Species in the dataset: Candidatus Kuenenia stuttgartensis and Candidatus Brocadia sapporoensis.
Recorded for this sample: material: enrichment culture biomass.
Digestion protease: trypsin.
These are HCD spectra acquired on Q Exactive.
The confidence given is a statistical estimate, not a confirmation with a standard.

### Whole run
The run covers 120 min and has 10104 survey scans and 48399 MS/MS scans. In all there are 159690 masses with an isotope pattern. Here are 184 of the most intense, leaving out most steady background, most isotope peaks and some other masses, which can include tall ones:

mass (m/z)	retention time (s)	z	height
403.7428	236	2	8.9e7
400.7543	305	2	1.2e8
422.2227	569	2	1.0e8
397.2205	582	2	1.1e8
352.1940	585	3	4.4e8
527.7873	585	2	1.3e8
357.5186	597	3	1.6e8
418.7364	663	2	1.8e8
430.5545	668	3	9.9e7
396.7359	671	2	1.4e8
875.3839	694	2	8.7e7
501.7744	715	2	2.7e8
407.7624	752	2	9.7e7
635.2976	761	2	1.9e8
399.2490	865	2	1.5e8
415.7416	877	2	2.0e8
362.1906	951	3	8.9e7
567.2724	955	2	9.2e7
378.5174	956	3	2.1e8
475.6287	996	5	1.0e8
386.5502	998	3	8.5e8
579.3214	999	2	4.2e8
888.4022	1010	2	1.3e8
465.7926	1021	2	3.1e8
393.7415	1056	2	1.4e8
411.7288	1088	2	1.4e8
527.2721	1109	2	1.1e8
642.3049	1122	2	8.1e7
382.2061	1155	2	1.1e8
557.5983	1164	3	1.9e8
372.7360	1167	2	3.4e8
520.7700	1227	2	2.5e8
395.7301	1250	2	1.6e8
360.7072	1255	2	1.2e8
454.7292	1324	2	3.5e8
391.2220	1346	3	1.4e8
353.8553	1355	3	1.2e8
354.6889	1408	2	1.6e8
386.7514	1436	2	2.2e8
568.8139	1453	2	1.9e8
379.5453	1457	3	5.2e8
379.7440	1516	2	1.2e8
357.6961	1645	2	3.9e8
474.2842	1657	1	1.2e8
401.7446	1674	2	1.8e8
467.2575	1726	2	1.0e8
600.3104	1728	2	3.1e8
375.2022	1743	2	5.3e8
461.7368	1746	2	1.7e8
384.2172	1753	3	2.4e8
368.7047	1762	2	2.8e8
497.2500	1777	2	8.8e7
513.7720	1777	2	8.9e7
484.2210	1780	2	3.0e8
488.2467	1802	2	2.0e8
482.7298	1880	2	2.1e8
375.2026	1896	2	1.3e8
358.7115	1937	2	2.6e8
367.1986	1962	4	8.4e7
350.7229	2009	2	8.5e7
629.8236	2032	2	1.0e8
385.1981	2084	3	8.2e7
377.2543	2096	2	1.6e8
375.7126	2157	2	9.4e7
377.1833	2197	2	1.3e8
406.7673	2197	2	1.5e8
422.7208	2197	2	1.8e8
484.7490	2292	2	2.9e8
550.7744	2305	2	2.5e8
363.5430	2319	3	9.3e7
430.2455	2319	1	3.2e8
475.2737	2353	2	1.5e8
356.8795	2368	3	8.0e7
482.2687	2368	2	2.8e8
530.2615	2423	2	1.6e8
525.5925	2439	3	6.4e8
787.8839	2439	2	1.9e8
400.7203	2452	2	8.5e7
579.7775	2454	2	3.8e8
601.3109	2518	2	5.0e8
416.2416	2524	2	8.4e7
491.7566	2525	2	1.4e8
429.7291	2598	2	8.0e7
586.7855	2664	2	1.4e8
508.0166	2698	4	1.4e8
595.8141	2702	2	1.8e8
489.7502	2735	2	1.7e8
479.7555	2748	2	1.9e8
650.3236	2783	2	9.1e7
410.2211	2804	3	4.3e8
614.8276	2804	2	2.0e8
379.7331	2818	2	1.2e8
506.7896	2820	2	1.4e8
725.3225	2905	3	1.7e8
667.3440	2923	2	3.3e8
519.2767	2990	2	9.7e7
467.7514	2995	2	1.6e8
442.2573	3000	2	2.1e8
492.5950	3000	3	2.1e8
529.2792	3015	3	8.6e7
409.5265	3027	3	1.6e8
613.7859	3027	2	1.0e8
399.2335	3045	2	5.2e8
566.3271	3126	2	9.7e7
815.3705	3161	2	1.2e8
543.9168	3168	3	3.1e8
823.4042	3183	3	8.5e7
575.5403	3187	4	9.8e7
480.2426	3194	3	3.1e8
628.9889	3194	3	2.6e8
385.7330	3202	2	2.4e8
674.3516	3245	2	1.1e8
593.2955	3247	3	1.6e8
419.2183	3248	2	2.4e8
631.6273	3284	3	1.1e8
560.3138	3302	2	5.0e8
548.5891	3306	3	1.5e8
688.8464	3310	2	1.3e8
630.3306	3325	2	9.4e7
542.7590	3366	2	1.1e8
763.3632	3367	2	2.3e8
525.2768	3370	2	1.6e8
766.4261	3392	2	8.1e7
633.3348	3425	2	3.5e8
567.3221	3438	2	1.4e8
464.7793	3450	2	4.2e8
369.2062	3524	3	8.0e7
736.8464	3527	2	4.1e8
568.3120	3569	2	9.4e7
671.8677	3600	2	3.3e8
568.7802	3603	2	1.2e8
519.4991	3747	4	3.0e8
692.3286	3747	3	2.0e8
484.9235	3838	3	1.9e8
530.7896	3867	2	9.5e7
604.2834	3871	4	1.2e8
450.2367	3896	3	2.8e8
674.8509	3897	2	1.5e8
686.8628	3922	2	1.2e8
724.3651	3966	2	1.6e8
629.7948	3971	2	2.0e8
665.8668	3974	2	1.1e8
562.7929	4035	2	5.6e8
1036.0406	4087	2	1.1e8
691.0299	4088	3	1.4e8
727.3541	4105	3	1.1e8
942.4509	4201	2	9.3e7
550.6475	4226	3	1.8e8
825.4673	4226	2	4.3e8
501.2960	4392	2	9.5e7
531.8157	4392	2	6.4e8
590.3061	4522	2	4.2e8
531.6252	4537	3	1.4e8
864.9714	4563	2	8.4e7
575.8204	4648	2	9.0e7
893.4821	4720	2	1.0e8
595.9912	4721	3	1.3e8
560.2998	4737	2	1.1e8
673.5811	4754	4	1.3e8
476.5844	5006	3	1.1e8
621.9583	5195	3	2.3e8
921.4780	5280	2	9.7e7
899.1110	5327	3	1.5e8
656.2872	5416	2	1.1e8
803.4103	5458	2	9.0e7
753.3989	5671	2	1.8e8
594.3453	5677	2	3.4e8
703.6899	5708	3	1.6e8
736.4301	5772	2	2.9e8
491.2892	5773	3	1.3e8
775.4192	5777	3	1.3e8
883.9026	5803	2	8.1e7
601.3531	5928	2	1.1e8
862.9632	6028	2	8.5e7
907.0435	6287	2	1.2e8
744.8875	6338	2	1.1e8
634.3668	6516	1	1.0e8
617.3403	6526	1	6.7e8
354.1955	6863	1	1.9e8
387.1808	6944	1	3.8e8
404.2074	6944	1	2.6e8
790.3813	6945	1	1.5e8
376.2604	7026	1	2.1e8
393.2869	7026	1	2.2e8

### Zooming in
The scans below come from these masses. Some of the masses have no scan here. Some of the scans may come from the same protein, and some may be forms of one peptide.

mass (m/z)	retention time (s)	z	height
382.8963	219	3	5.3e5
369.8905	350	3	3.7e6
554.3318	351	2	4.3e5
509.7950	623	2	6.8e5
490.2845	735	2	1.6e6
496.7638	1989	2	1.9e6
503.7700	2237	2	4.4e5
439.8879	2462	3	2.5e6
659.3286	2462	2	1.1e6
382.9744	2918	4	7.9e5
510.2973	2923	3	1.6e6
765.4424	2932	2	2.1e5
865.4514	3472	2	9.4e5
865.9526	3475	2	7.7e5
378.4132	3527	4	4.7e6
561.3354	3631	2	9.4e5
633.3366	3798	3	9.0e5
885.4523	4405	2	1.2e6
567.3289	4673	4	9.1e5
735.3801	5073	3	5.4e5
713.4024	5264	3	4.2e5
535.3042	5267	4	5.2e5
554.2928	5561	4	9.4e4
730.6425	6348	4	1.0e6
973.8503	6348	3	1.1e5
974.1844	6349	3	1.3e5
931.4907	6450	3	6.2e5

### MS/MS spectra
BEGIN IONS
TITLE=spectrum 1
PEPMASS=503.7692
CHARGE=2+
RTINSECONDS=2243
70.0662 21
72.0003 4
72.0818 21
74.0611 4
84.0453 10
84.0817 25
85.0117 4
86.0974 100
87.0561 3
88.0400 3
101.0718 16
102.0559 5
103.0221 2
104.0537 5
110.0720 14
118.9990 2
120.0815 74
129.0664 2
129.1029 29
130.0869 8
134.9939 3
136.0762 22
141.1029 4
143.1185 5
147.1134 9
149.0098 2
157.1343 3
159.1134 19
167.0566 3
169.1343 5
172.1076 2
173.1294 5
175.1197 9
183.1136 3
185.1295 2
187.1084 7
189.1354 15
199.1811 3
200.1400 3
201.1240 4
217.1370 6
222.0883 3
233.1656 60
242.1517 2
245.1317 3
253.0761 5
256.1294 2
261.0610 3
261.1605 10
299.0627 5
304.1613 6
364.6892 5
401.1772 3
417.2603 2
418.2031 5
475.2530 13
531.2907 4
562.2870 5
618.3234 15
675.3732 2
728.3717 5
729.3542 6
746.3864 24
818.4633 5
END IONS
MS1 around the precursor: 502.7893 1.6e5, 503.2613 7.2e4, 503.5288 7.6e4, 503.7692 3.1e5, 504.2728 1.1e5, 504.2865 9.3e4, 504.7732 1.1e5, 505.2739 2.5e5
Peaks accounted for: 189.1354 (y_1 +R[Methyl]), 304.1613 (y_2 +D), 418.2031 (y_3 +N), 531.2907 (y_4 +L), 618.3234 (y_5 +S), 746.3864 (y_6 +Q), 261.1605 (b_2 +FI), 172.1076 (y_1-NH3), 401.1772 (y_3-NH3), 728.3717 (y_6-H2O), 729.3542 (y_6-NH3), 364.6892 (y_6-H2O^2), 233.1656 (a_2), 173.1294 (internal-SL-CO), 183.1136 (internal-SL-H2O), 201.1240 (internal-SL), 242.1517 (internal-IQ), 84.0453 (immonium Q-NH3), 86.0974 (immonium L/I), 87.0561 (immonium N), 88.0400 (immonium D), 101.0718 (immonium Q), 120.0815 (immonium F)
Proposed sequence: FIQSLNDR[Methyl]
Conf.: favoured
Other possibilities: FIQSLND[Methyl]R (outside chance)

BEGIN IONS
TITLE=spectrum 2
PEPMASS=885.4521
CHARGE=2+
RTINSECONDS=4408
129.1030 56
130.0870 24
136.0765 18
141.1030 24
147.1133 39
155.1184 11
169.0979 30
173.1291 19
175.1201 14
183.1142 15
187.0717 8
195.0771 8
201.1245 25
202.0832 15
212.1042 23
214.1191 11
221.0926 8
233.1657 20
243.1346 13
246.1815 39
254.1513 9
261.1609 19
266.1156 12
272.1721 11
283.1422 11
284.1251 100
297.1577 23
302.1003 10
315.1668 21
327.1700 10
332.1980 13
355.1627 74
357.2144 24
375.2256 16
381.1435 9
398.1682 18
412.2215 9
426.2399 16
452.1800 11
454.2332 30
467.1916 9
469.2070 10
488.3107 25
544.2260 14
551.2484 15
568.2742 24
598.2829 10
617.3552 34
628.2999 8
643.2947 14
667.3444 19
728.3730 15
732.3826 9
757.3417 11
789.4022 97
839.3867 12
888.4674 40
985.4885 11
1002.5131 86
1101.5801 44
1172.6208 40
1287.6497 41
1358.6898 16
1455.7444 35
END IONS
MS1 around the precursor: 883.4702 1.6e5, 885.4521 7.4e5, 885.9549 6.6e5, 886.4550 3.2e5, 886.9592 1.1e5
Peaks accounted for: 147.1133 (y_1 +K), 246.1815 (y_2 +V), 375.2256 (y_3 +E), 488.3107 (y_4 +L), 617.3552 (y_5 +E), 732.3826 (y_6 +D), 789.4022 (y_7 +G), 888.4674 (y_8 +V), 1002.5131 (y_9 +N), 1101.5801 (y_10 +V), 1172.6208 (y_11 +A), 1287.6497 (y_12 +D), 1358.6898 (y_13 +A), 1455.7444 (y_14 +P), 728.3730 (y_14^2), 201.1245 (b_2 +IS), 315.1668 (b_3 +N), 412.2215 (b_4 +P), 598.2829 (b_6 +AD), 129.1030 (y_1-H2O), 130.0870 (y_1-NH3), 357.2144 (y_3-H2O), 985.4885 (y_9-NH3), 183.1142 (b_2-H2O), 297.1577 (b_3-H2O), 173.1291 (a_2), 141.1030 (internal-PA-CO), 169.0979 (internal-PA), 187.0717 (internal-AD), 202.0832 (internal-SN), 212.1042 (internal-NP), 214.1191 (internal-VN), 243.1346 (internal-EL), 283.1422 (internal-NPA), 284.1251 (internal-PAD), 302.1003 (internal-GDE), 355.1627 (internal-PADA), 398.1682 (internal-NPAD), 454.2332 (internal-PADAV), 568.2742 (internal-PADAVN)
Proposed sequence: ISNPADAVNVGDELEVK
Conf.: secure

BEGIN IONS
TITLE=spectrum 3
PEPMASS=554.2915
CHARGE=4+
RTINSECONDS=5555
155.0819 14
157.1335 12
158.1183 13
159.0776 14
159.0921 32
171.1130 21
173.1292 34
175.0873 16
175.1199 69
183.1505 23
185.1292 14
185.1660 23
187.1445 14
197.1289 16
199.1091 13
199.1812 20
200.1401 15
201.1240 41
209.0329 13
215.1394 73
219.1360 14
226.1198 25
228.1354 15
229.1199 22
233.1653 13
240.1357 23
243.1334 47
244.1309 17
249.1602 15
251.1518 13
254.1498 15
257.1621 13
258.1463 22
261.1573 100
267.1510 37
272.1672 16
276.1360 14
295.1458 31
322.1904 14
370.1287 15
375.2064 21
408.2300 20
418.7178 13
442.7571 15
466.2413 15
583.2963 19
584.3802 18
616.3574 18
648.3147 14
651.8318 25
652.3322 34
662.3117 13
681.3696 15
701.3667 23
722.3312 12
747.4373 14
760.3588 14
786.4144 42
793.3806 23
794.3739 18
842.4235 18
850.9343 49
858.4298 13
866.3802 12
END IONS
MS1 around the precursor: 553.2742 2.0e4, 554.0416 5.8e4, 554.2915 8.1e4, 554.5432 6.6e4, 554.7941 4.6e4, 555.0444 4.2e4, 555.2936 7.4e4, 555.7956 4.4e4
Peaks accounted for: 175.1199 (y_1 +R), 418.7178 (y_6^2), 583.2963 (y_9^2 +ISE), 651.8318 (y_10^2 +H), 701.3667 (y_11^2 +V), 786.4144 (y_13^2 +GL), 850.9343 (y_14^2 +E), 243.1334 (b_2 +LE), 842.4235 (y_14-NH3^2), 215.1394 (a_2), 159.0921 (immonium W), 652.3322 (y_10^2+i)
Proposed sequence: LETGIEGLVHISEMSWTRR
Conf.: probable

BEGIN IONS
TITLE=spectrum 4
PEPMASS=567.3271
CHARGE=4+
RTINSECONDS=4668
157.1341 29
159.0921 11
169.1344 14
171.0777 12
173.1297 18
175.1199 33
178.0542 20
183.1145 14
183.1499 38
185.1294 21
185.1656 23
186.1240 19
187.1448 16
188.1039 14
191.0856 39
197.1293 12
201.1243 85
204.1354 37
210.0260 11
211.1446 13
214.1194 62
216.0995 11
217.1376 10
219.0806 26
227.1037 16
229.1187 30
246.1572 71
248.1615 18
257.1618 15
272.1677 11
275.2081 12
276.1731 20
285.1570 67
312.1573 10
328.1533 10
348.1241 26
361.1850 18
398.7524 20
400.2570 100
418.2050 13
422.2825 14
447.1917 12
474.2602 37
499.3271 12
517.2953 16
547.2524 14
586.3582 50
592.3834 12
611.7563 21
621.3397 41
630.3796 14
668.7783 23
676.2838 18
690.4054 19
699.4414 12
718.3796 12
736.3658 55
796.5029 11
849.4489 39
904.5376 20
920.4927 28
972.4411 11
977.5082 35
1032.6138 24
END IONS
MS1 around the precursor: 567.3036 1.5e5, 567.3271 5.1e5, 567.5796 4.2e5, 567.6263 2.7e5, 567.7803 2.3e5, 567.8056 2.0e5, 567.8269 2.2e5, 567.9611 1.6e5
Peaks accounted for: 275.2081 (y_2 +KK), 422.2825 (y_3 +F), 592.3834 (y_5 +AV), 1032.6138 (y_9), 216.0995 (b_2 +NT), 188.1039 (a_2)
Proposed sequence: NTVIKDLIEAHPETLAVFKK
Conf.: probable

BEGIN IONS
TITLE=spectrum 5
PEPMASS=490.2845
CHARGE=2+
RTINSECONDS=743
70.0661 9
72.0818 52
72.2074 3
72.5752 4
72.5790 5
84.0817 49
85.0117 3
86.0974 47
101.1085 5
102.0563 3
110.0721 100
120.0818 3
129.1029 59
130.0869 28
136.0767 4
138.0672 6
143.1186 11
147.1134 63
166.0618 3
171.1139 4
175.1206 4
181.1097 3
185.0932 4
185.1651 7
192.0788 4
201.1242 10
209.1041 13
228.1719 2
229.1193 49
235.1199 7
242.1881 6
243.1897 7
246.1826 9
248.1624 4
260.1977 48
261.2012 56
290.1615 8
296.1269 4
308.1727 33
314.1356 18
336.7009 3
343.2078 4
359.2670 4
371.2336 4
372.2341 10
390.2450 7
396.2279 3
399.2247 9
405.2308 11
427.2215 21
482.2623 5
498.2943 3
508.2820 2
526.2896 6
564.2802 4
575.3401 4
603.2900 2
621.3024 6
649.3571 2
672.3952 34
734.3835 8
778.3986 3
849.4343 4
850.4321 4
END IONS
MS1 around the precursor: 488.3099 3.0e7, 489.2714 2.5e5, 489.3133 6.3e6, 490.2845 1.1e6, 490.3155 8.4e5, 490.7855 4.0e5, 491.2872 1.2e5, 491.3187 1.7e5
Peaks accounted for: 147.1134 (y_1 +K), 246.1826 (y_2 +V), 359.2670 (y_3 +I), 575.3401 (y_5 +SE), 672.3952 (y_6 +P), 336.7009 (y_6^2), 171.1139 (b_2 +VA), 308.1727 (b_3 +H), 405.2308 (b_4 +P), 621.3024 (b_6 +SE), 734.3835 (b_7 +I), 129.1029 (y_1-H2O), 130.0869 (y_1-NH3), 228.1719 (y_2-H2O), 396.2279 (y_7-H2O^2), 290.1615 (b_3-H2O), 603.2900 (b_6-H2O), 143.1186 (a_2), 181.1097 (internal-AH-CO), 185.0932 (internal-PS), 209.1041 (internal-AH), 235.1199 (internal-HP), 296.1269 (internal-PSE-H2O), 314.1356 (internal-PSE), 427.2215 (internal-PSEI), 526.2896 (internal-PSEIV), 70.0661 (immonium P), 72.0818 (immonium V), 84.0817 (immonium K-NH3), 86.0974 (immonium L/I), 101.1085 (immonium K), 102.0563 (immonium E), 110.0721 (immonium H)
Proposed sequence: VAHPSEIVK
Conf.: secure

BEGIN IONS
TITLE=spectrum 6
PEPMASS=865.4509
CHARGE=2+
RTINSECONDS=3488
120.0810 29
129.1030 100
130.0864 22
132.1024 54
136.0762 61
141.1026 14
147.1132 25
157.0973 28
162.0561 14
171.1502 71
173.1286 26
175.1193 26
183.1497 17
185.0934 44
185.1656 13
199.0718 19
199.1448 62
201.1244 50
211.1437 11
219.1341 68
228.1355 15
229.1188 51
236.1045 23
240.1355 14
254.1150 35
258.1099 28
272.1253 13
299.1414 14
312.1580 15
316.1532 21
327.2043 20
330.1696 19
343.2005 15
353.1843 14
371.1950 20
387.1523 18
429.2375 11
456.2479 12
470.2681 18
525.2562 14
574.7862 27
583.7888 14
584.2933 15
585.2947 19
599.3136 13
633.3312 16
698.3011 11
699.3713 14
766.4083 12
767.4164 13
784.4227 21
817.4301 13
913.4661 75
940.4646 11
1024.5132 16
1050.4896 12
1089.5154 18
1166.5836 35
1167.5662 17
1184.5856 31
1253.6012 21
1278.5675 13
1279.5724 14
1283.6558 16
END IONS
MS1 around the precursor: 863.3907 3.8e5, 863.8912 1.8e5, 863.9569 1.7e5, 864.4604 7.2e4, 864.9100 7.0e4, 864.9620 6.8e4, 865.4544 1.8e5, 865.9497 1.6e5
Peaks accounted for: 132.1024 (y_1 +I), 219.1341 (y_2 +S), 817.4301 (y_8), 199.1448 (b_2 +VV), 327.2043 (b_3 +Q), 456.2479 (b_4 +E), 585.2947 (b_5 +E), 784.4227 (b_7 +KA), 913.4661 (b_8 +E), 1184.5856 (b_11 +PSS), 1283.6558 (b_12 +V), 201.1244 (y_2-H2O), 330.1696 (y_3-H2O), 429.2375 (y_4-H2O), 766.4083 (b_7-H2O), 1166.5836 (b_11-H2O), 1167.5662 (b_11-NH3), 583.7888 (b_11-H2O^2), 633.3312 (b_12-H2O^2), 171.1502 (a_2), 254.1150 (internal-PSS-H2O), 272.1253 (internal-PSS), 316.1532 (internal-VES), 371.1950 (internal-PSSV), 387.1523 (internal-QEE), 584.2933 (b_11-H2O^2+i)
Proposed sequence: VVQEEKAEPSSVVESI
Conf.: secure

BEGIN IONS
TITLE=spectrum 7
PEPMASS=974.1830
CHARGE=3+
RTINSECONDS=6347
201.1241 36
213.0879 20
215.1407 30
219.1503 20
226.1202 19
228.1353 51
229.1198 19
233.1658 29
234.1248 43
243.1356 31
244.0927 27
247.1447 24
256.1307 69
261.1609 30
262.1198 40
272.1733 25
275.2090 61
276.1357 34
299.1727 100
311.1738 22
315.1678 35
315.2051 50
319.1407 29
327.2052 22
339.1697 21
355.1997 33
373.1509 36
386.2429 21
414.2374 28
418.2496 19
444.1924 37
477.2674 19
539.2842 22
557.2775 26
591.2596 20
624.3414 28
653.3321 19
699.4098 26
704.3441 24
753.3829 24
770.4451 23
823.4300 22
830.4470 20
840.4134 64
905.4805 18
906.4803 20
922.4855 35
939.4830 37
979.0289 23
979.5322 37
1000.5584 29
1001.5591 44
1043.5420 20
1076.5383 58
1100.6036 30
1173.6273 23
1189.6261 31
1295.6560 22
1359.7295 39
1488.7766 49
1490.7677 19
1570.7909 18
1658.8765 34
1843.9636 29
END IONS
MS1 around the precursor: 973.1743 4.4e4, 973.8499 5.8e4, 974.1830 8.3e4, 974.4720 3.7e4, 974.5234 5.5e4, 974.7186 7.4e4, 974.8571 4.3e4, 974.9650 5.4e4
Peaks accounted for: 275.2090 (y_2 +KK), 477.2674 (y_4 +SD), 624.3414 (y_5 +F), 753.3829 (y_6 +E), 840.4134 (y_7 +S), 939.4830 (y_8 +V), 1076.5383 (y_9 +H), 1189.6261 (y_10 +L), 1359.7295 (y_12 +GL), 1488.7766 (y_13 +E), 1658.8765 (y_15 +GI), 922.4855 (y_17^2 +GQ), 979.0289 (y_18^2 +L), 1043.5420 (y_19^2 +E), 1173.6273 (y_21^2 +FL), 299.1727 (b_3 +LAN), 557.2775 (b_6-NH3), 704.3441 (b_7-NH3), 276.1357 (internal-FGA), 319.1407 (internal-NFG), 979.5322 (y_18^2+i)
Proposed sequence: LANFGAFLELGQGIEGLLHVSEFSDKK at M+1
Conf.: secure

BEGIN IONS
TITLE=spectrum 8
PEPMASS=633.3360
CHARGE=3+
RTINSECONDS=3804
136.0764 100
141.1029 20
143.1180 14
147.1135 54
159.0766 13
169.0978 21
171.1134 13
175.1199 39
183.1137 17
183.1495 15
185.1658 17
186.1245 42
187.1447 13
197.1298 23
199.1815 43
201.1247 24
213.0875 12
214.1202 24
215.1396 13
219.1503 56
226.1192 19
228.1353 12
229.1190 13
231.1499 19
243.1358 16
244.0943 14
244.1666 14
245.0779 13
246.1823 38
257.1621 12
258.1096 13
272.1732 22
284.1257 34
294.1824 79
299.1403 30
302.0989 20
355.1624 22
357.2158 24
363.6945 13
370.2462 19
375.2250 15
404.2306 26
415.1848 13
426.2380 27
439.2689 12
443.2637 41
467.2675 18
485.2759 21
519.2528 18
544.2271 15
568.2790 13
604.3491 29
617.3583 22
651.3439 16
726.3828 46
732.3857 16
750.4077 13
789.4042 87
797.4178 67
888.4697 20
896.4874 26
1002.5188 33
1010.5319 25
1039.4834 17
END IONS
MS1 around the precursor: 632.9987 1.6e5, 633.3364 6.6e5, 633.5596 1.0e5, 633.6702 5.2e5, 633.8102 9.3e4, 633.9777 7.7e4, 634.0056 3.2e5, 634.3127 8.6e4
Relative to scan 2, the neutral mass is about 128.10 Da heavier. Recurring here: that scan's y_1, y_2, y_3, y_5, y_6, y_7, y_8 and y_9. Moved by the same mass: scan 2's b_3 to 443.2637 (b_4 here), b_6 to 726.3828 (b_7 here).
Peaks accounted for: 147.1135 (y_1 +K), 246.1823 (y_2 +V), 375.2250 (y_3 +E), 617.3583 (y_5 +EL), 732.3857 (y_6 +D), 789.4042 (y_7 +G), 888.4697 (y_8 +V), 1002.5188 (y_9 +N), 443.2637 (b_4), 726.3828 (b_7 +PAD), 363.6945 (b_7^2), 797.4178 (b_8 +A), 896.4874 (b_9 +V), 1010.5319 (b_10 +N), 357.2158 (y_3-H2O), 426.2380 (b_4-NH3), 258.1096 (internal-ADA), 284.1257 (internal-PAD), 302.0989 (internal-GDE), 355.1624 (internal-PADA), 415.1848 (internal-GDEL), 568.2790 (internal-PADAVN)
Proposed sequence: KISNPADAVNVGDELEVK
Conf.: secure

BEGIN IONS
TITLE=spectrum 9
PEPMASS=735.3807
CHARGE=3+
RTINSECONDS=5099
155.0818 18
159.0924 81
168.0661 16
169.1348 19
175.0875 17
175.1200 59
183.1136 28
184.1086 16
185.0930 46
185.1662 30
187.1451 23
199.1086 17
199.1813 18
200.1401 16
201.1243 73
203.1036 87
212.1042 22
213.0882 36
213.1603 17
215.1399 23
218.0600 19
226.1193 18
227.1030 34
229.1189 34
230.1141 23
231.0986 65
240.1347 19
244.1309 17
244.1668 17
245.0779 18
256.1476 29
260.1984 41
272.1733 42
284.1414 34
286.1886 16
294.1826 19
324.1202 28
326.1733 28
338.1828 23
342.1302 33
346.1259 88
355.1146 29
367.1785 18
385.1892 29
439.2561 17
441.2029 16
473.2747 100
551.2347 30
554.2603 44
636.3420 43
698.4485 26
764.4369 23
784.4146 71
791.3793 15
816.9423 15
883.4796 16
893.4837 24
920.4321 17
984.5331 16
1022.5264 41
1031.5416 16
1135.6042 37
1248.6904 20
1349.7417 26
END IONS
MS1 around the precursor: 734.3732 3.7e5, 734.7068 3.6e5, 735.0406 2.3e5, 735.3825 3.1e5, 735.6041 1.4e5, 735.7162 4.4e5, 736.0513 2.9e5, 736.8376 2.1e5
Peaks accounted for: 473.2747 (y_5), 636.3420 (y_6 +Y), 764.4369 (y_7 +K), 893.4837 (y_8 +E), 1022.5264 (y_9 +E), 1135.6042 (y_10 +I), 1248.6904 (y_11 +I), 1349.7417 (y_12 +T), 816.9423 (y_14^2 +PW), 230.1141 (b_2 +QT), 212.1042 (b_2-H2O), 213.0882 (b_2-NH3), 342.1302 (b_3-NH3), 441.2029 (b_4-NH3), 554.2603 (b_5-H2O), 226.1193 (internal-PAG), 367.1785 (internal-PWT-H2O), 385.1892 (internal-PWT), 159.0924 (immonium W)
Proposed sequence: QTEVNPWTIIEEKYPAGTK
Conf.: secure

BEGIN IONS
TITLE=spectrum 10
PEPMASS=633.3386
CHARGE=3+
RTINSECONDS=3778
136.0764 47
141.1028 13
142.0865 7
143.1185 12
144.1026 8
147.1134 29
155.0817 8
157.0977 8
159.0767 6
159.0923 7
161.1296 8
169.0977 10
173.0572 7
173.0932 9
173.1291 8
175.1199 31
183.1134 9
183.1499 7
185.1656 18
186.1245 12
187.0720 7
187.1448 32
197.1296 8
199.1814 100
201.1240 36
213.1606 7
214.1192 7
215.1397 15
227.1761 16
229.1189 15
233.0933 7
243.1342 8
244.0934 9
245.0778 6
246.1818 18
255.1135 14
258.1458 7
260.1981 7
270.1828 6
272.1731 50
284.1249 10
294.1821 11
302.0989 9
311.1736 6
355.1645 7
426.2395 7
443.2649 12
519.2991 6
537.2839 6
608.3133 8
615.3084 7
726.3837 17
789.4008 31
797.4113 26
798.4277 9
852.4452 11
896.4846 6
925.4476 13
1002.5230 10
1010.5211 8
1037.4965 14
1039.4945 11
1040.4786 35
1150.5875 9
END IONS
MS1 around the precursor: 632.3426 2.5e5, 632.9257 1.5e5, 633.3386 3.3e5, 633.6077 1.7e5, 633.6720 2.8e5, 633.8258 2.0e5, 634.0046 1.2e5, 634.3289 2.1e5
The same precursor as scan 8 and at about the same time. The peaks in common include that scan's b_7, b_8, b_9, b_10, y_1, y_2, y_7 and y_9.
Peaks accounted for: 147.1134 (y_1 +K), 246.1818 (y_2 +V), 789.4008 (y_7), 1002.5230 (y_9 +NV), 443.2649 (b_4), 726.3837 (b_7 +PAD), 797.4113 (b_8 +A), 896.4846 (b_9 +V), 1010.5211 (b_10 +N), 426.2395 (b_4-NH3)
Proposed sequence: KISNPADAVNVGDELEVK
Conf.: probable

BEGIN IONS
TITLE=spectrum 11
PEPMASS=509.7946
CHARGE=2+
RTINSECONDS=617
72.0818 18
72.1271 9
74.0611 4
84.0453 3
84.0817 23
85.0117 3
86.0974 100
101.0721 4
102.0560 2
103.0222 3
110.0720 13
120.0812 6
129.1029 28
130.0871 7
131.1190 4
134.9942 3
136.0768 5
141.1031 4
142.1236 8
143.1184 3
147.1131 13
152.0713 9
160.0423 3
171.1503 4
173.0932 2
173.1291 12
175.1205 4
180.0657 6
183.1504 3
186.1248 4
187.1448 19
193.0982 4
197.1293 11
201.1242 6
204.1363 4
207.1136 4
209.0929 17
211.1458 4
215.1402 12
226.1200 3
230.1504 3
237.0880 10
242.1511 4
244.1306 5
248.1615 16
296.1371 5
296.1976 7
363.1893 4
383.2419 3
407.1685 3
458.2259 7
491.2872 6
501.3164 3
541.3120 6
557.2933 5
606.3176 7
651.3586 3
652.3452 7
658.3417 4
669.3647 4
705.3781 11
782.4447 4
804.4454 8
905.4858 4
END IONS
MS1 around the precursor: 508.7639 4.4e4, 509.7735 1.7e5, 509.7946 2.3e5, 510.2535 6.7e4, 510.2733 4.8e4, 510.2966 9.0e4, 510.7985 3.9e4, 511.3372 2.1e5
Peaks accounted for: 147.1131 (y_1 +K), 248.1615 (y_2 +T), 363.1893 (y_3 +D), 491.2872 (y_4 +K), 606.3176 (y_5 +D), 705.3781 (y_6 +V), 804.4454 (y_7 +V), 905.4858 (y_8 +T), 215.1402 (b_2 +IT), 129.1029 (y_1-H2O), 130.0871 (y_1-NH3), 230.1504 (y_2-H2O), 197.1293 (b_2-H2O), 296.1976 (b_3-H2O), 187.1448 (a_2), 173.1291 (internal-TV-CO), 201.1242 (internal-TV), 244.1306 (internal-DK), 458.2259 (internal-VDKD), 72.0818 (immonium V), 74.0611 (immonium T), 84.0817 (immonium K-NH3), 86.0974 (immonium L/I)
Proposed sequence: ITVVDKDTK
Conf.: secure

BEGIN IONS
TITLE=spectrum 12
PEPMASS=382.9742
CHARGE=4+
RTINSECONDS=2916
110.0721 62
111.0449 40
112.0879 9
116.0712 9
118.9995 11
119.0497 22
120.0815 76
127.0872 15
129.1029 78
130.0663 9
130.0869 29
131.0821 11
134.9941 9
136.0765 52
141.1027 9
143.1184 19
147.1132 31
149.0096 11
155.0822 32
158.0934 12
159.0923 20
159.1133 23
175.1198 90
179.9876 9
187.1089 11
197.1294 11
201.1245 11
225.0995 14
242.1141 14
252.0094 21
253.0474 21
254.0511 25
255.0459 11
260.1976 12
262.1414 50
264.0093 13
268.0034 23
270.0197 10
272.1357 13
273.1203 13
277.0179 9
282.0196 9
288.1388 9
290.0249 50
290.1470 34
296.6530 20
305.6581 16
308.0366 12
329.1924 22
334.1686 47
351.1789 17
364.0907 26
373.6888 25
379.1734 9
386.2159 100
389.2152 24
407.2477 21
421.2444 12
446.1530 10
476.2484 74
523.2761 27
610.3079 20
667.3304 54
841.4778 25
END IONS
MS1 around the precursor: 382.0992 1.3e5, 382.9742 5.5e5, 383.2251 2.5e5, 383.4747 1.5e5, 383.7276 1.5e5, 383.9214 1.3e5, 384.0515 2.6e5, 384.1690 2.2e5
Peaks accounted for: 175.1198 (y_1 +R), 290.1470 (y_2 +D), 389.2152 (y_3 +V), 476.2484 (y_4 +S), 841.4778 (b_8), 421.2444 (b_8^2), 158.0934 (y_1-NH3), 272.1357 (y_2-H2O), 273.1203 (y_2-NH3), 112.0879 (immonium R-NH3)
Proposed sequence: KGDKIEAVVLSVDR
Conf.: probable

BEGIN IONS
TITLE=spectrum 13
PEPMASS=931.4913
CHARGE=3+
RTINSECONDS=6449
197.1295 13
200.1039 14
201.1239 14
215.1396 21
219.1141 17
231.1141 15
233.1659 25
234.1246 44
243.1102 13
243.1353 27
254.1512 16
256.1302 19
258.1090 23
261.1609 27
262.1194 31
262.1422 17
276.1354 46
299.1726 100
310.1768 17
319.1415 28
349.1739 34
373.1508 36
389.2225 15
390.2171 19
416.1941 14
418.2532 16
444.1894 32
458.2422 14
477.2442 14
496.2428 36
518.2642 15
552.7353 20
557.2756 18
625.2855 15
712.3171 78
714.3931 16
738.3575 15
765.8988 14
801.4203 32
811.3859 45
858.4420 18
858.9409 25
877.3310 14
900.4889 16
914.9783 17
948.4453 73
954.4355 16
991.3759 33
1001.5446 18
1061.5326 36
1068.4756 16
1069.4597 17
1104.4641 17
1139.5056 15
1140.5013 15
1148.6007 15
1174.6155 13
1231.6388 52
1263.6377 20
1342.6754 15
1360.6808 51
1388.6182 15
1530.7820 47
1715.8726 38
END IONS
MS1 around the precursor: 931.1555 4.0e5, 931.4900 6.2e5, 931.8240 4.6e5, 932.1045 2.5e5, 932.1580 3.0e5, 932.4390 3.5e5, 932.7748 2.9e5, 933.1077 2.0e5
Peaks accounted for: 262.1422 (y_2 +DK), 349.1739 (y_3 +S), 496.2428 (y_4 +F), 625.2855 (y_5 +E), 712.3171 (y_6 +S), 811.3859 (y_7 +V), 948.4453 (y_8 +H), 1061.5326 (y_9 +L), 1174.6155 (y_10 +L), 1231.6388 (y_11 +G), 1360.6808 (y_12 +E), 1530.7820 (y_14 +GI), 765.8988 (y_14^2), 1715.8726 (y_16 +GQ), 858.4420 (y_16^2), 914.9783 (y_17^2 +L), 299.1726 (b_3 +LAN), 1148.6007 (b_22^2), 1342.6754 (y_12-H2O), 557.2756 (b_6-NH3), 215.1396 (internal-LE-CO), 219.1141 (internal-AF), 233.1659 (internal-FL-CO), 234.1246 (internal-NF-CO), 243.1102 (internal-GQG), 243.1353 (internal-LE), 261.1609 (internal-FL), 262.1194 (internal-NF), 276.1354 (internal-FGA), 319.1415 (internal-NFG), 389.2225 (internal-GAFL), 858.9409 (y_16^2+i)
Proposed sequence: LANFGAFLELGQGIEGLLHVSEFSDK at M+1
Conf.: secure

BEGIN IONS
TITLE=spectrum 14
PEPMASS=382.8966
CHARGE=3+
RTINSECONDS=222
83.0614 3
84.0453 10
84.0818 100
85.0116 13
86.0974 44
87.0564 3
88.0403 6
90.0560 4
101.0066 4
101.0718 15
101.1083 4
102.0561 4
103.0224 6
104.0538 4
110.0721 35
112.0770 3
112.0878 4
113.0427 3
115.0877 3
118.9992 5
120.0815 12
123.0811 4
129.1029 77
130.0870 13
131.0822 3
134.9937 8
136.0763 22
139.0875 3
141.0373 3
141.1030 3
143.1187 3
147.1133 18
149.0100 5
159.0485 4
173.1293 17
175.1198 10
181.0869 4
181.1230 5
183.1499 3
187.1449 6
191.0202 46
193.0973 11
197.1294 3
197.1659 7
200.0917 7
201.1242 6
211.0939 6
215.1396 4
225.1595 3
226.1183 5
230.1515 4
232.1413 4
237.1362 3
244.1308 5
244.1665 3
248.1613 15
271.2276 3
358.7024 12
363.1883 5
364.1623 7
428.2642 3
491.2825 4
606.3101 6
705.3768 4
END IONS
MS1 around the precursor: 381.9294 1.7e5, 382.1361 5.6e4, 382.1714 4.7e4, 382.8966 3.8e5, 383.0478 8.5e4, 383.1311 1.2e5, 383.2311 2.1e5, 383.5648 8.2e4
Relative to scan 11, the neutral mass is about 128.09 Da heavier. Recurring here: scan 11's y_1, y_2, y_3, y_4, y_5 and y_6.
Peaks accounted for: 147.1133 (y_1 +K), 248.1613 (y_2 +T), 363.1883 (y_3 +D), 491.2825 (y_4 +K), 606.3101 (y_5 +D), 705.3768 (y_6 +V), 129.1029 (y_1-H2O), 130.0870 (y_1-NH3), 230.1515 (y_2-H2O), 225.1595 (b_2-NH3), 101.1083 (a_1), 84.0818 (immonium K-NH3), 86.0974 (immonium L/I), 88.0403 (immonium D)
Proposed sequence: KITVVDKDTK
Conf.: secure

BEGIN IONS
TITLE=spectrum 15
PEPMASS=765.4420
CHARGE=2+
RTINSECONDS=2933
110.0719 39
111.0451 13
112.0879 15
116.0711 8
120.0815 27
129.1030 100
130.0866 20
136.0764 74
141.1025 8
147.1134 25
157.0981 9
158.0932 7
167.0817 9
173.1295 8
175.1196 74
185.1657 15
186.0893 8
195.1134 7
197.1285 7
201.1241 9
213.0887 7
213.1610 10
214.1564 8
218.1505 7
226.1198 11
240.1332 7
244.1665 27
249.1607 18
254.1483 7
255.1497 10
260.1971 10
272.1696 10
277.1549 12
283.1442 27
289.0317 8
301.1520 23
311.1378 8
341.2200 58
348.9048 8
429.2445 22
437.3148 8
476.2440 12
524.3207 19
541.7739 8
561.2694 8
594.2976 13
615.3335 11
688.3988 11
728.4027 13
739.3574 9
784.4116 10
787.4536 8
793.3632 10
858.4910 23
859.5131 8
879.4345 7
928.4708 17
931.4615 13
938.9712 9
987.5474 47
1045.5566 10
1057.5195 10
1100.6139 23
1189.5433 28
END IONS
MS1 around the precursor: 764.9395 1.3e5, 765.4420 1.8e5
Peaks accounted for: 175.1196 (y_1 +R), 476.2440 (y_4 +SVD), 688.3988 (y_6 +VL), 787.4536 (y_7 +V), 858.4910 (y_8 +A), 987.5474 (y_9 +E), 1100.6139 (y_10 +I), 301.1520 (b_3 +KGD), 429.2445 (b_4 +K), 158.0932 (y_1-NH3), 283.1442 (b_3-H2O), 524.3207 (b_5-H2O), 112.0879 (immonium R-NH3)
Proposed sequence: KGDKIEAVVLSVDR at M+1
Conf.: secure

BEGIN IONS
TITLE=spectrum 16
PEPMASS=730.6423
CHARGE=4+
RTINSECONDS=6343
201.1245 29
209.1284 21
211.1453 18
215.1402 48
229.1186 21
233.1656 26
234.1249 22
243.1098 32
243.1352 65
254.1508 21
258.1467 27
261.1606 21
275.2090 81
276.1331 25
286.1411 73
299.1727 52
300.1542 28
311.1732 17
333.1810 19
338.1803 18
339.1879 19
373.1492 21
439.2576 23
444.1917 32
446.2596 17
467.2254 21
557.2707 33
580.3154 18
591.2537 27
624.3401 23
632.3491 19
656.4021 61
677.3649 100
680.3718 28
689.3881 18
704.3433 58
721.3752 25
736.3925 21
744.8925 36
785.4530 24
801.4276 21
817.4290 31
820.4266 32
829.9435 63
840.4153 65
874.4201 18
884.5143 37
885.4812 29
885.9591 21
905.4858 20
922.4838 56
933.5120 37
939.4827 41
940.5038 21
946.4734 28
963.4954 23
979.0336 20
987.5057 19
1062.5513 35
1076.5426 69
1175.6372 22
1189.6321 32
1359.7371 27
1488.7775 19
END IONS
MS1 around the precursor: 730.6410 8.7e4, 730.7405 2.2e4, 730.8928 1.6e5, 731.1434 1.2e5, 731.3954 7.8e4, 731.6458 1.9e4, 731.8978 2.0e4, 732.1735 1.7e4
Peaks accounted for: 275.2090 (y_2 +KK), 624.3401 (y_5 +FSD), 840.4153 (y_7 +SE), 939.4827 (y_8 +V), 1076.5426 (y_9 +H), 1189.6321 (y_10 +L), 1359.7371 (y_12 +GL), 680.3718 (y_12^2), 1488.7775 (y_13 +E), 744.8925 (y_13^2), 801.4276 (y_14^2 +I), 829.9435 (y_15^2 +G), 922.4838 (y_17^2 +GQ), 979.0336 (y_18^2 +L), 299.1727 (b_3 +LAN), 721.3752 (b_7), 963.4954 (b_9 +LE), 557.2707 (b_6-NH3), 704.3433 (b_7-NH3), 817.4290 (b_8-NH3), 946.4734 (b_9-NH3), 215.1402 (internal-LE-CO), 233.1656 (internal-FL-CO), 243.1098 (internal-GQG), 243.1352 (internal-LE), 261.1606 (internal-FL)
Proposed sequence: LANFGAFLELGQGIEGLLHVSEFSDKK
Conf.: secure

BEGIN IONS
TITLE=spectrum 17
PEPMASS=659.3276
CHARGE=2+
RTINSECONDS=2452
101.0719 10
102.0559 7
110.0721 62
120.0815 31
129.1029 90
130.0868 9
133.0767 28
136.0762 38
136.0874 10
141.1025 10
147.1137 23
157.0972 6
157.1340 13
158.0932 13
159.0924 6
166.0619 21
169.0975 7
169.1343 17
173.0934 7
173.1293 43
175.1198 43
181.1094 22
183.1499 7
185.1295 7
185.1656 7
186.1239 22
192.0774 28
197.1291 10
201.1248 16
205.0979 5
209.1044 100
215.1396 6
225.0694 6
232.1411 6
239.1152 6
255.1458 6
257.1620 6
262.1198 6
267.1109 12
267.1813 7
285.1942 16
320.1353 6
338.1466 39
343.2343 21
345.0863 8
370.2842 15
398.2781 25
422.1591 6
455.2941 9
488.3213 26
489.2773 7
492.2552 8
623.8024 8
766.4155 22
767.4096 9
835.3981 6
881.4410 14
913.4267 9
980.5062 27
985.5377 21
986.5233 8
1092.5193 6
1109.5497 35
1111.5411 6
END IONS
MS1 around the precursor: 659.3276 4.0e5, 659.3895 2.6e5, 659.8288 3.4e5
Peaks accounted for: 175.1198 (y_1 +R), 488.3213 (y_4 +TLV), 766.4155 (y_6 +YD), 881.4410 (y_7 +D), 980.5062 (y_8 +V), 1109.5497 (y_9 +E), 623.8024 (y_10^2 +H), 209.1044 (b_2 +AH), 338.1466 (b_3 +E), 158.0932 (y_1-NH3), 257.1620 (y_2-NH3), 1092.5193 (y_9-NH3), 320.1353 (b_3-H2O), 181.1094 (a_2), 197.1291 (internal-TL-H2O), 215.1396 (internal-TL), 239.1152 (internal-HE-CO), 267.1109 (internal-HE), 102.0559 (immonium E), 110.0721 (immonium H), 136.0762 (immonium Y)
Proposed sequence: AHEVDYDTLVR
Conf.: secure

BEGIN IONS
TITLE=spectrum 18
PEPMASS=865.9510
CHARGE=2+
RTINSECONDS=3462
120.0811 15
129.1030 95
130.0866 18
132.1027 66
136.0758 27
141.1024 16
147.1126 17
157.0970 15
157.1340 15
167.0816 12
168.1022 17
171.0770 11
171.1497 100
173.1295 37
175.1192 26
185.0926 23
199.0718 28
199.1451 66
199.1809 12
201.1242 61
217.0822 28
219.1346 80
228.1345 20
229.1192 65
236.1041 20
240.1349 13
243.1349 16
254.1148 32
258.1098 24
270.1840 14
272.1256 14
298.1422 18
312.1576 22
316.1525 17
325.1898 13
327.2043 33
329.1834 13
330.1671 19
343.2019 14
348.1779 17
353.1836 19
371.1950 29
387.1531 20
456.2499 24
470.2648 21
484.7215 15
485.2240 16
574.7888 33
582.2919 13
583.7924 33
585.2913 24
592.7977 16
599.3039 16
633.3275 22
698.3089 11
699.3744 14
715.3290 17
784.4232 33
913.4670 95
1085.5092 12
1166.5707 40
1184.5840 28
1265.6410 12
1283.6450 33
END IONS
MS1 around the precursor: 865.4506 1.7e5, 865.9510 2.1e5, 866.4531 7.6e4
Peaks accounted for: 132.1027 (y_1 +I), 219.1346 (y_2 +S), 348.1779 (y_3 +E), 199.1451 (b_2 +VV), 327.2043 (b_3 +Q), 456.2499 (b_4 +E), 585.2913 (b_5 +E), 784.4232 (b_7 +KA), 913.4670 (b_8 +E), 1184.5840 (b_11 +PSS), 592.7977 (b_11^2), 1283.6450 (b_12 +V), 201.1242 (y_2-H2O), 330.1671 (y_3-H2O), 1166.5707 (b_11-H2O), 583.7924 (b_11-H2O^2), 1265.6410 (b_12-H2O), 633.3275 (b_12-H2O^2), 171.1497 (a_2), 157.0970 (internal-PS-CO), 167.0816 (internal-PS-H2O), 185.0926 (internal-PS), 199.0718 (internal-ES-H2O), 217.0822 (internal-ES), 228.1345 (internal-VQ), 229.1192 (internal-VE), 254.1148 (internal-PSS-H2O), 258.1098 (internal-QE), 272.1256 (internal-PSS), 298.1422 (internal-AEP), 316.1525 (internal-VES), 329.1834 (internal-EKA), 371.1950 (internal-PSSV), 387.1531 (internal-QEE), 470.2648 (internal-PSSVV), 599.3039 (internal-PSSVVE)
Proposed sequence: VVQEEKAEPSSVVESI at M+1
Conf.: secure

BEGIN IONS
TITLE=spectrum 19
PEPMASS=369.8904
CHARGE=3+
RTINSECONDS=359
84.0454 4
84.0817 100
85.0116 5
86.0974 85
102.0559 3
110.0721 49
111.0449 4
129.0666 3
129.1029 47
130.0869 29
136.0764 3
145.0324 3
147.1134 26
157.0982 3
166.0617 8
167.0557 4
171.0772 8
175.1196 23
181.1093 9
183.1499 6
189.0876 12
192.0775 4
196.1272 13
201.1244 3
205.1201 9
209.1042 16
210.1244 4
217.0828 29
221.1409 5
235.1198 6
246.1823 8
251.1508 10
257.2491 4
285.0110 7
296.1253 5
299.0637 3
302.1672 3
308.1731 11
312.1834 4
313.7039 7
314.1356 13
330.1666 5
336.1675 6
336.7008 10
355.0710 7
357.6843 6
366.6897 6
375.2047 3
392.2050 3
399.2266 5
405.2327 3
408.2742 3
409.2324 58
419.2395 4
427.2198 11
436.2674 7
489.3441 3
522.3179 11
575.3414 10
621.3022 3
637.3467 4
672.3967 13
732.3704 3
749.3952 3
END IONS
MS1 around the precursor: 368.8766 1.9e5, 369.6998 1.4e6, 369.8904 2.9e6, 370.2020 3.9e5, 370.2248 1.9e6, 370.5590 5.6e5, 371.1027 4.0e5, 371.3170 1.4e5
Relative to scan 5, this peptide measures about 128.09 Da heavier. Recurring here: that scan's y_1, y_2, y_5, y_6 and y_6^2. Shifted by that mass: scan 5's b_3 to 436.2674 (b_4 here), b_6 to 749.3952 (b_7 here).
Peaks accounted for: 147.1134 (y_1 +K), 246.1823 (y_2 +V), 575.3414 (y_5 +SEI), 672.3967 (y_6 +P), 336.7008 (y_6^2), 405.2327 (y_7^2 +H), 436.2674 (b_4), 749.3952 (b_7 +PSE), 375.2047 (b_7^2), 129.1029 (y_1-H2O), 130.0869 (y_1-NH3), 419.2395 (b_4-NH3), 210.1244 (b_4-NH3^2), 302.1672 (b_6-NH3^2), 732.3704 (b_7-NH3), 366.6897 (b_7-NH3^2), 408.2742 (a_4), 296.1253 (internal-PSE-H2O), 308.1731 (internal-VAH), 314.1356 (internal-PSE), 330.1666 (internal-SEI), 427.2198 (internal-PSEI), 84.0454 (immonium E-H2O), 84.0817 (immonium K-NH3), 86.0974 (immonium L/I), 102.0559 (immonium E), 110.0721 (immonium H)
Proposed sequence: KVAHPSEIVK
Conf.: secure

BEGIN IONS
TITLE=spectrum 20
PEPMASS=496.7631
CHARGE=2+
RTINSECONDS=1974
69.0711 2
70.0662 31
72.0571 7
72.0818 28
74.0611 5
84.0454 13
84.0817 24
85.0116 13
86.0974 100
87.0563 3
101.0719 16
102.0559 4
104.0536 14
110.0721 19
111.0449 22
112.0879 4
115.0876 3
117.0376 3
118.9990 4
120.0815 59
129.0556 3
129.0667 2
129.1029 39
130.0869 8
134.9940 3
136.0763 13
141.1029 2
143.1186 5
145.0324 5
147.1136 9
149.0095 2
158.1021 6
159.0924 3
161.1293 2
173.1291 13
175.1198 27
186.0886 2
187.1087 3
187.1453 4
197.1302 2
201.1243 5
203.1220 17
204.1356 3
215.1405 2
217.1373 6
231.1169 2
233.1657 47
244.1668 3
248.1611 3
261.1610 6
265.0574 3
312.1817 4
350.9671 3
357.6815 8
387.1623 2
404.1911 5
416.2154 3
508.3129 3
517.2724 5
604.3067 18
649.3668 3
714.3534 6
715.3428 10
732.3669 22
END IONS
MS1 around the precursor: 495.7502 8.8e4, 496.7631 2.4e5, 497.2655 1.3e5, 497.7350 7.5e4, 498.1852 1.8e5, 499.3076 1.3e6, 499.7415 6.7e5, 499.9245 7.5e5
Peaks accounted for: 175.1198 (y_1 +R), 404.1911 (y_3 +ND), 517.2724 (y_4 +L), 604.3067 (y_5 +S), 732.3669 (y_6 +Q), 261.1610 (b_2 +FI), 387.1623 (y_3-NH3), 714.3534 (y_6-H2O), 715.3428 (y_6-NH3), 357.6815 (y_6-H2O^2), 233.1657 (a_2), 173.1291 (internal-SL-CO), 201.1243 (internal-SL), 84.0454 (immonium Q-NH3), 86.0974 (immonium L/I), 87.0563 (immonium N), 101.0719 (immonium Q), 112.0879 (immonium R-NH3), 120.0815 (immonium F)
Proposed sequence: FIQSLNDR
Conf.: secure

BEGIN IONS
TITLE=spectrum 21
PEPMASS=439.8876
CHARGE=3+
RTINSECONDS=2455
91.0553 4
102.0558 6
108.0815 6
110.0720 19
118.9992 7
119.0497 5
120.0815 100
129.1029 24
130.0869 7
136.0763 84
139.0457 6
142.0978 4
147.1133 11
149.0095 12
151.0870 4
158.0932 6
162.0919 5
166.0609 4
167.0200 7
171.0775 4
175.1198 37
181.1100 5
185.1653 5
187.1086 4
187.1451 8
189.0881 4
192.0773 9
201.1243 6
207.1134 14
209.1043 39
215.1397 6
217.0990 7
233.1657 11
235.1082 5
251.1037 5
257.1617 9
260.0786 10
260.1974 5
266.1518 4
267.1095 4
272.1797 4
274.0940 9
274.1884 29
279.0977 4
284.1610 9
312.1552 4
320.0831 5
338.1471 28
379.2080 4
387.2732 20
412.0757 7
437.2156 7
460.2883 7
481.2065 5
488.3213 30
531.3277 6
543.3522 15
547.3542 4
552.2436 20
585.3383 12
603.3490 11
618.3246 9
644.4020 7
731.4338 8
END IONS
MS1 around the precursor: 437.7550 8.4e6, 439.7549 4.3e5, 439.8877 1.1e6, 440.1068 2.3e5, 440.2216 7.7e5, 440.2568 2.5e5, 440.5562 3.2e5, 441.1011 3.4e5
Same neutral mass as scan 17, at another charge and at about the same time. The peaks in common include scan 17's b_2, b_3, y_1 and y_4.
Peaks accounted for: 175.1198 (y_1 +R), 274.1884 (y_2 +V), 387.2732 (y_3 +L), 488.3213 (y_4 +T), 603.3490 (y_5 +D), 209.1043 (b_2 +AH), 338.1471 (b_3 +E), 437.2156 (b_4 +V), 552.2436 (b_5 +D), 158.0932 (y_1-NH3), 257.1617 (y_2-NH3), 585.3383 (y_5-H2O), 181.1100 (a_2), 187.1451 (internal-TL-CO), 215.1397 (internal-TL), 251.1037 (internal-DY-CO), 267.1095 (internal-HE), 279.0977 (internal-DY), 481.2065 (internal-HEVD), 102.0558 (immonium E), 110.0720 (immonium H), 136.0763 (immonium Y)
Proposed sequence: AHEVDYDTLVR
Conf.: secure

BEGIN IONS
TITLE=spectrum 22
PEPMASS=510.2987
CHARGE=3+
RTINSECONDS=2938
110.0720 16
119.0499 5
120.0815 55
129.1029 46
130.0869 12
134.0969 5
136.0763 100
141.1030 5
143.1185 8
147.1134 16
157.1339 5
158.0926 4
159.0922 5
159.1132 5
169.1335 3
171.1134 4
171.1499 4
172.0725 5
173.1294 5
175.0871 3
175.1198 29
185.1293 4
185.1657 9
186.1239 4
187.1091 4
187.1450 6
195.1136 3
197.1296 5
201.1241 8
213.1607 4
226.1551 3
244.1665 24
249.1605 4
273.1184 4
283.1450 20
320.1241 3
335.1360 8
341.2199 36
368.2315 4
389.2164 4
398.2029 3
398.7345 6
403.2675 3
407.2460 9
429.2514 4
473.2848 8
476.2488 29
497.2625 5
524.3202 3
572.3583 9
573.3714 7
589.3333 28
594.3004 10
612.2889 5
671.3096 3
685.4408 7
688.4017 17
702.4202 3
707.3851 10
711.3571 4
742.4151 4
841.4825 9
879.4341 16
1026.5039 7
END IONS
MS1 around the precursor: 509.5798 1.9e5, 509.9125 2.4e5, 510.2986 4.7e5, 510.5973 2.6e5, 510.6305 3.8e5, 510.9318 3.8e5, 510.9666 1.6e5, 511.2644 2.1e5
Same neutral mass as scan 12, in a different charge state and at about the same time. The peaks in common include that scan's b_8, y_1, y_3 and y_4.
Peaks accounted for: 175.1198 (y_1 +R), 389.2164 (y_3 +VD), 195.1136 (y_3^2), 476.2488 (y_4 +S), 589.3333 (y_5 +L), 688.4017 (y_6 +V), 186.1239 (b_2 +KG), 429.2514 (b_4 +DK), 742.4151 (b_7 +IEA), 841.4825 (b_8 +V), 158.0926 (y_1-NH3), 273.1184 (y_2-NH3), 283.1450 (b_3-H2O), 524.3202 (b_5-H2O)
Proposed sequence: KGDKIEAVVLSVDR
Conf.: secure

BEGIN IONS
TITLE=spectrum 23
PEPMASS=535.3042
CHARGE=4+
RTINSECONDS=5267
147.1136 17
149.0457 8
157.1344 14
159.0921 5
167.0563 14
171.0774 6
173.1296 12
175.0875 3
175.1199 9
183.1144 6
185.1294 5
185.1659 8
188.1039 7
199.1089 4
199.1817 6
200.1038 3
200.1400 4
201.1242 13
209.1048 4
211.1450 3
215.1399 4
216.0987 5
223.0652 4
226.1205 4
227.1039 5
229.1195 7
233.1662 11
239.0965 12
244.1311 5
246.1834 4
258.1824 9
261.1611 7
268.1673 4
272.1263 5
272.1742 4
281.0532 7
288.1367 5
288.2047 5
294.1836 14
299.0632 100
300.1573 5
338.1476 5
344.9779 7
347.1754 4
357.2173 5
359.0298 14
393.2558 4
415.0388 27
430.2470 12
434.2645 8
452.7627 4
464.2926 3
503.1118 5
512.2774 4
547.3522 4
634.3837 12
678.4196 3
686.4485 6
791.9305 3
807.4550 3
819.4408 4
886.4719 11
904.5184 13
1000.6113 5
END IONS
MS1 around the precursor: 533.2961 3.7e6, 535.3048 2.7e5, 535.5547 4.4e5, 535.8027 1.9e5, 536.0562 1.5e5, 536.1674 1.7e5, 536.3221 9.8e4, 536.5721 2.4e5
Compared with scan 4, the neutral mass is about 128.09 Da lighter. Shared peaks include that scan's b_2. Shifted by that mass: scan 4's y_2 to 147.1136 (y_1 here), y_3 to 294.1836 (y_2 here), y_5 to 464.2926 (y_4 here), y_9 to 904.5184 (y_8 here).
Peaks accounted for: 147.1136 (y_1 +K), 294.1836 (y_2 +F), 393.2558 (y_3 +V), 464.2926 (y_4 +A), 678.4196 (y_6 +TL), 807.4550 (y_7 +E), 904.5184 (y_8 +P), 452.7627 (y_8^2), 791.9305 (y_14^2), 216.0987 (b_2 +NT), 188.1039 (a_2)
Proposed sequence: NTVIKDLIEAHPETLAVFK
Conf.: probable

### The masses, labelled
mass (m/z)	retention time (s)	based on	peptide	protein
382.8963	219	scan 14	KITVVDKDTK	Putative membrane protein (Q1PXM7)
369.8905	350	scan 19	KVAHPSEIVK	rpsA
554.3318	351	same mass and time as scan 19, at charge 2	KVAHPSEIVK	rpsA
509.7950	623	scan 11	ITVVDKDTK	Putative membrane protein (Q1PXM7)
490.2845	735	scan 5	VAHPSEIVK	rpsA
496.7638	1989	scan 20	FIQSLNDR	Putative membrane protein (Q1PXM7)
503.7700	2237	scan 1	FIQSLNDR[Methyl] (site uncertain)	Putative membrane protein (Q1PXM7)
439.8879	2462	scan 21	AHEVDYDTLVR	Putative membrane protein (Q1PXM7)
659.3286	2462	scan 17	AHEVDYDTLVR	Putative membrane protein (Q1PXM7)
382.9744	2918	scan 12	KGDKIEAVVLSVDR	rpsA
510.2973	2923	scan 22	KGDKIEAVVLSVDR	rpsA
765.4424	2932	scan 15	KGDKIEAVVLSVDR at M+1	rpsA
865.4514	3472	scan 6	VVQEEKAEPSSVVESI	rpsA
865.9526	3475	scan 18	VVQEEKAEPSSVVESI at M+1	rpsA
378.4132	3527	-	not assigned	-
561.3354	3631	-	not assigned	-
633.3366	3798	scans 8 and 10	KISNPADAVNVGDELEVK	rpsA
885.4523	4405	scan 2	ISNPADAVNVGDELEVK	rpsA
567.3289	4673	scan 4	NTVIKDLIEAHPETLAVFKK	Putative membrane protein (Q1PXM7)
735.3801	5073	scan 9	QTEVNPWTIIEEKYPAGTK	rpsA
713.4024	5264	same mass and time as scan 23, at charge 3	NTVIKDLIEAHPETLAVFK	Putative membrane protein (Q1PXM7)
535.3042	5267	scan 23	NTVIKDLIEAHPETLAVFK	Putative membrane protein (Q1PXM7)
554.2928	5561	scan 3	LETGIEGLVHISEMSWTRR	rpsA
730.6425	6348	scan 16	LANFGAFLELGQGIEGLLHVSEFSDKK	rpsA
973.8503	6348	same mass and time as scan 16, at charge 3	LANFGAFLELGQGIEGLLHVSEFSDKK	rpsA
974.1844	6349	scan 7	LANFGAFLELGQGIEGLLHVSEFSDKK at M+1	rpsA
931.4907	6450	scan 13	LANFGAFLELGQGIEGLLHVSEFSDK at M+1	rpsA

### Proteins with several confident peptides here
- Scans 1, 4, 11, 14, 17, 20, 21 and 23: 6 peptides of Putative membrane protein (KsCSTR_41540, Q1PXM7, Kuenenia stuttgartiensis). These scans cover residues 6-25, 47-57, 507-516 and 568-575 of its 580 residues.
- Scans 2, 3, 5, 6, 7, 8, 9, 10, 12, 13, 15, 16, 18, 19 and 22: 10 peptides of 30S ribosomal protein S1 (rpsA, Q1PZV8, Kuenenia stuttgartiensis). These scans cover residues 323-341, 375-393, 428-451, 489-532 and 569-584 of its 584 residues.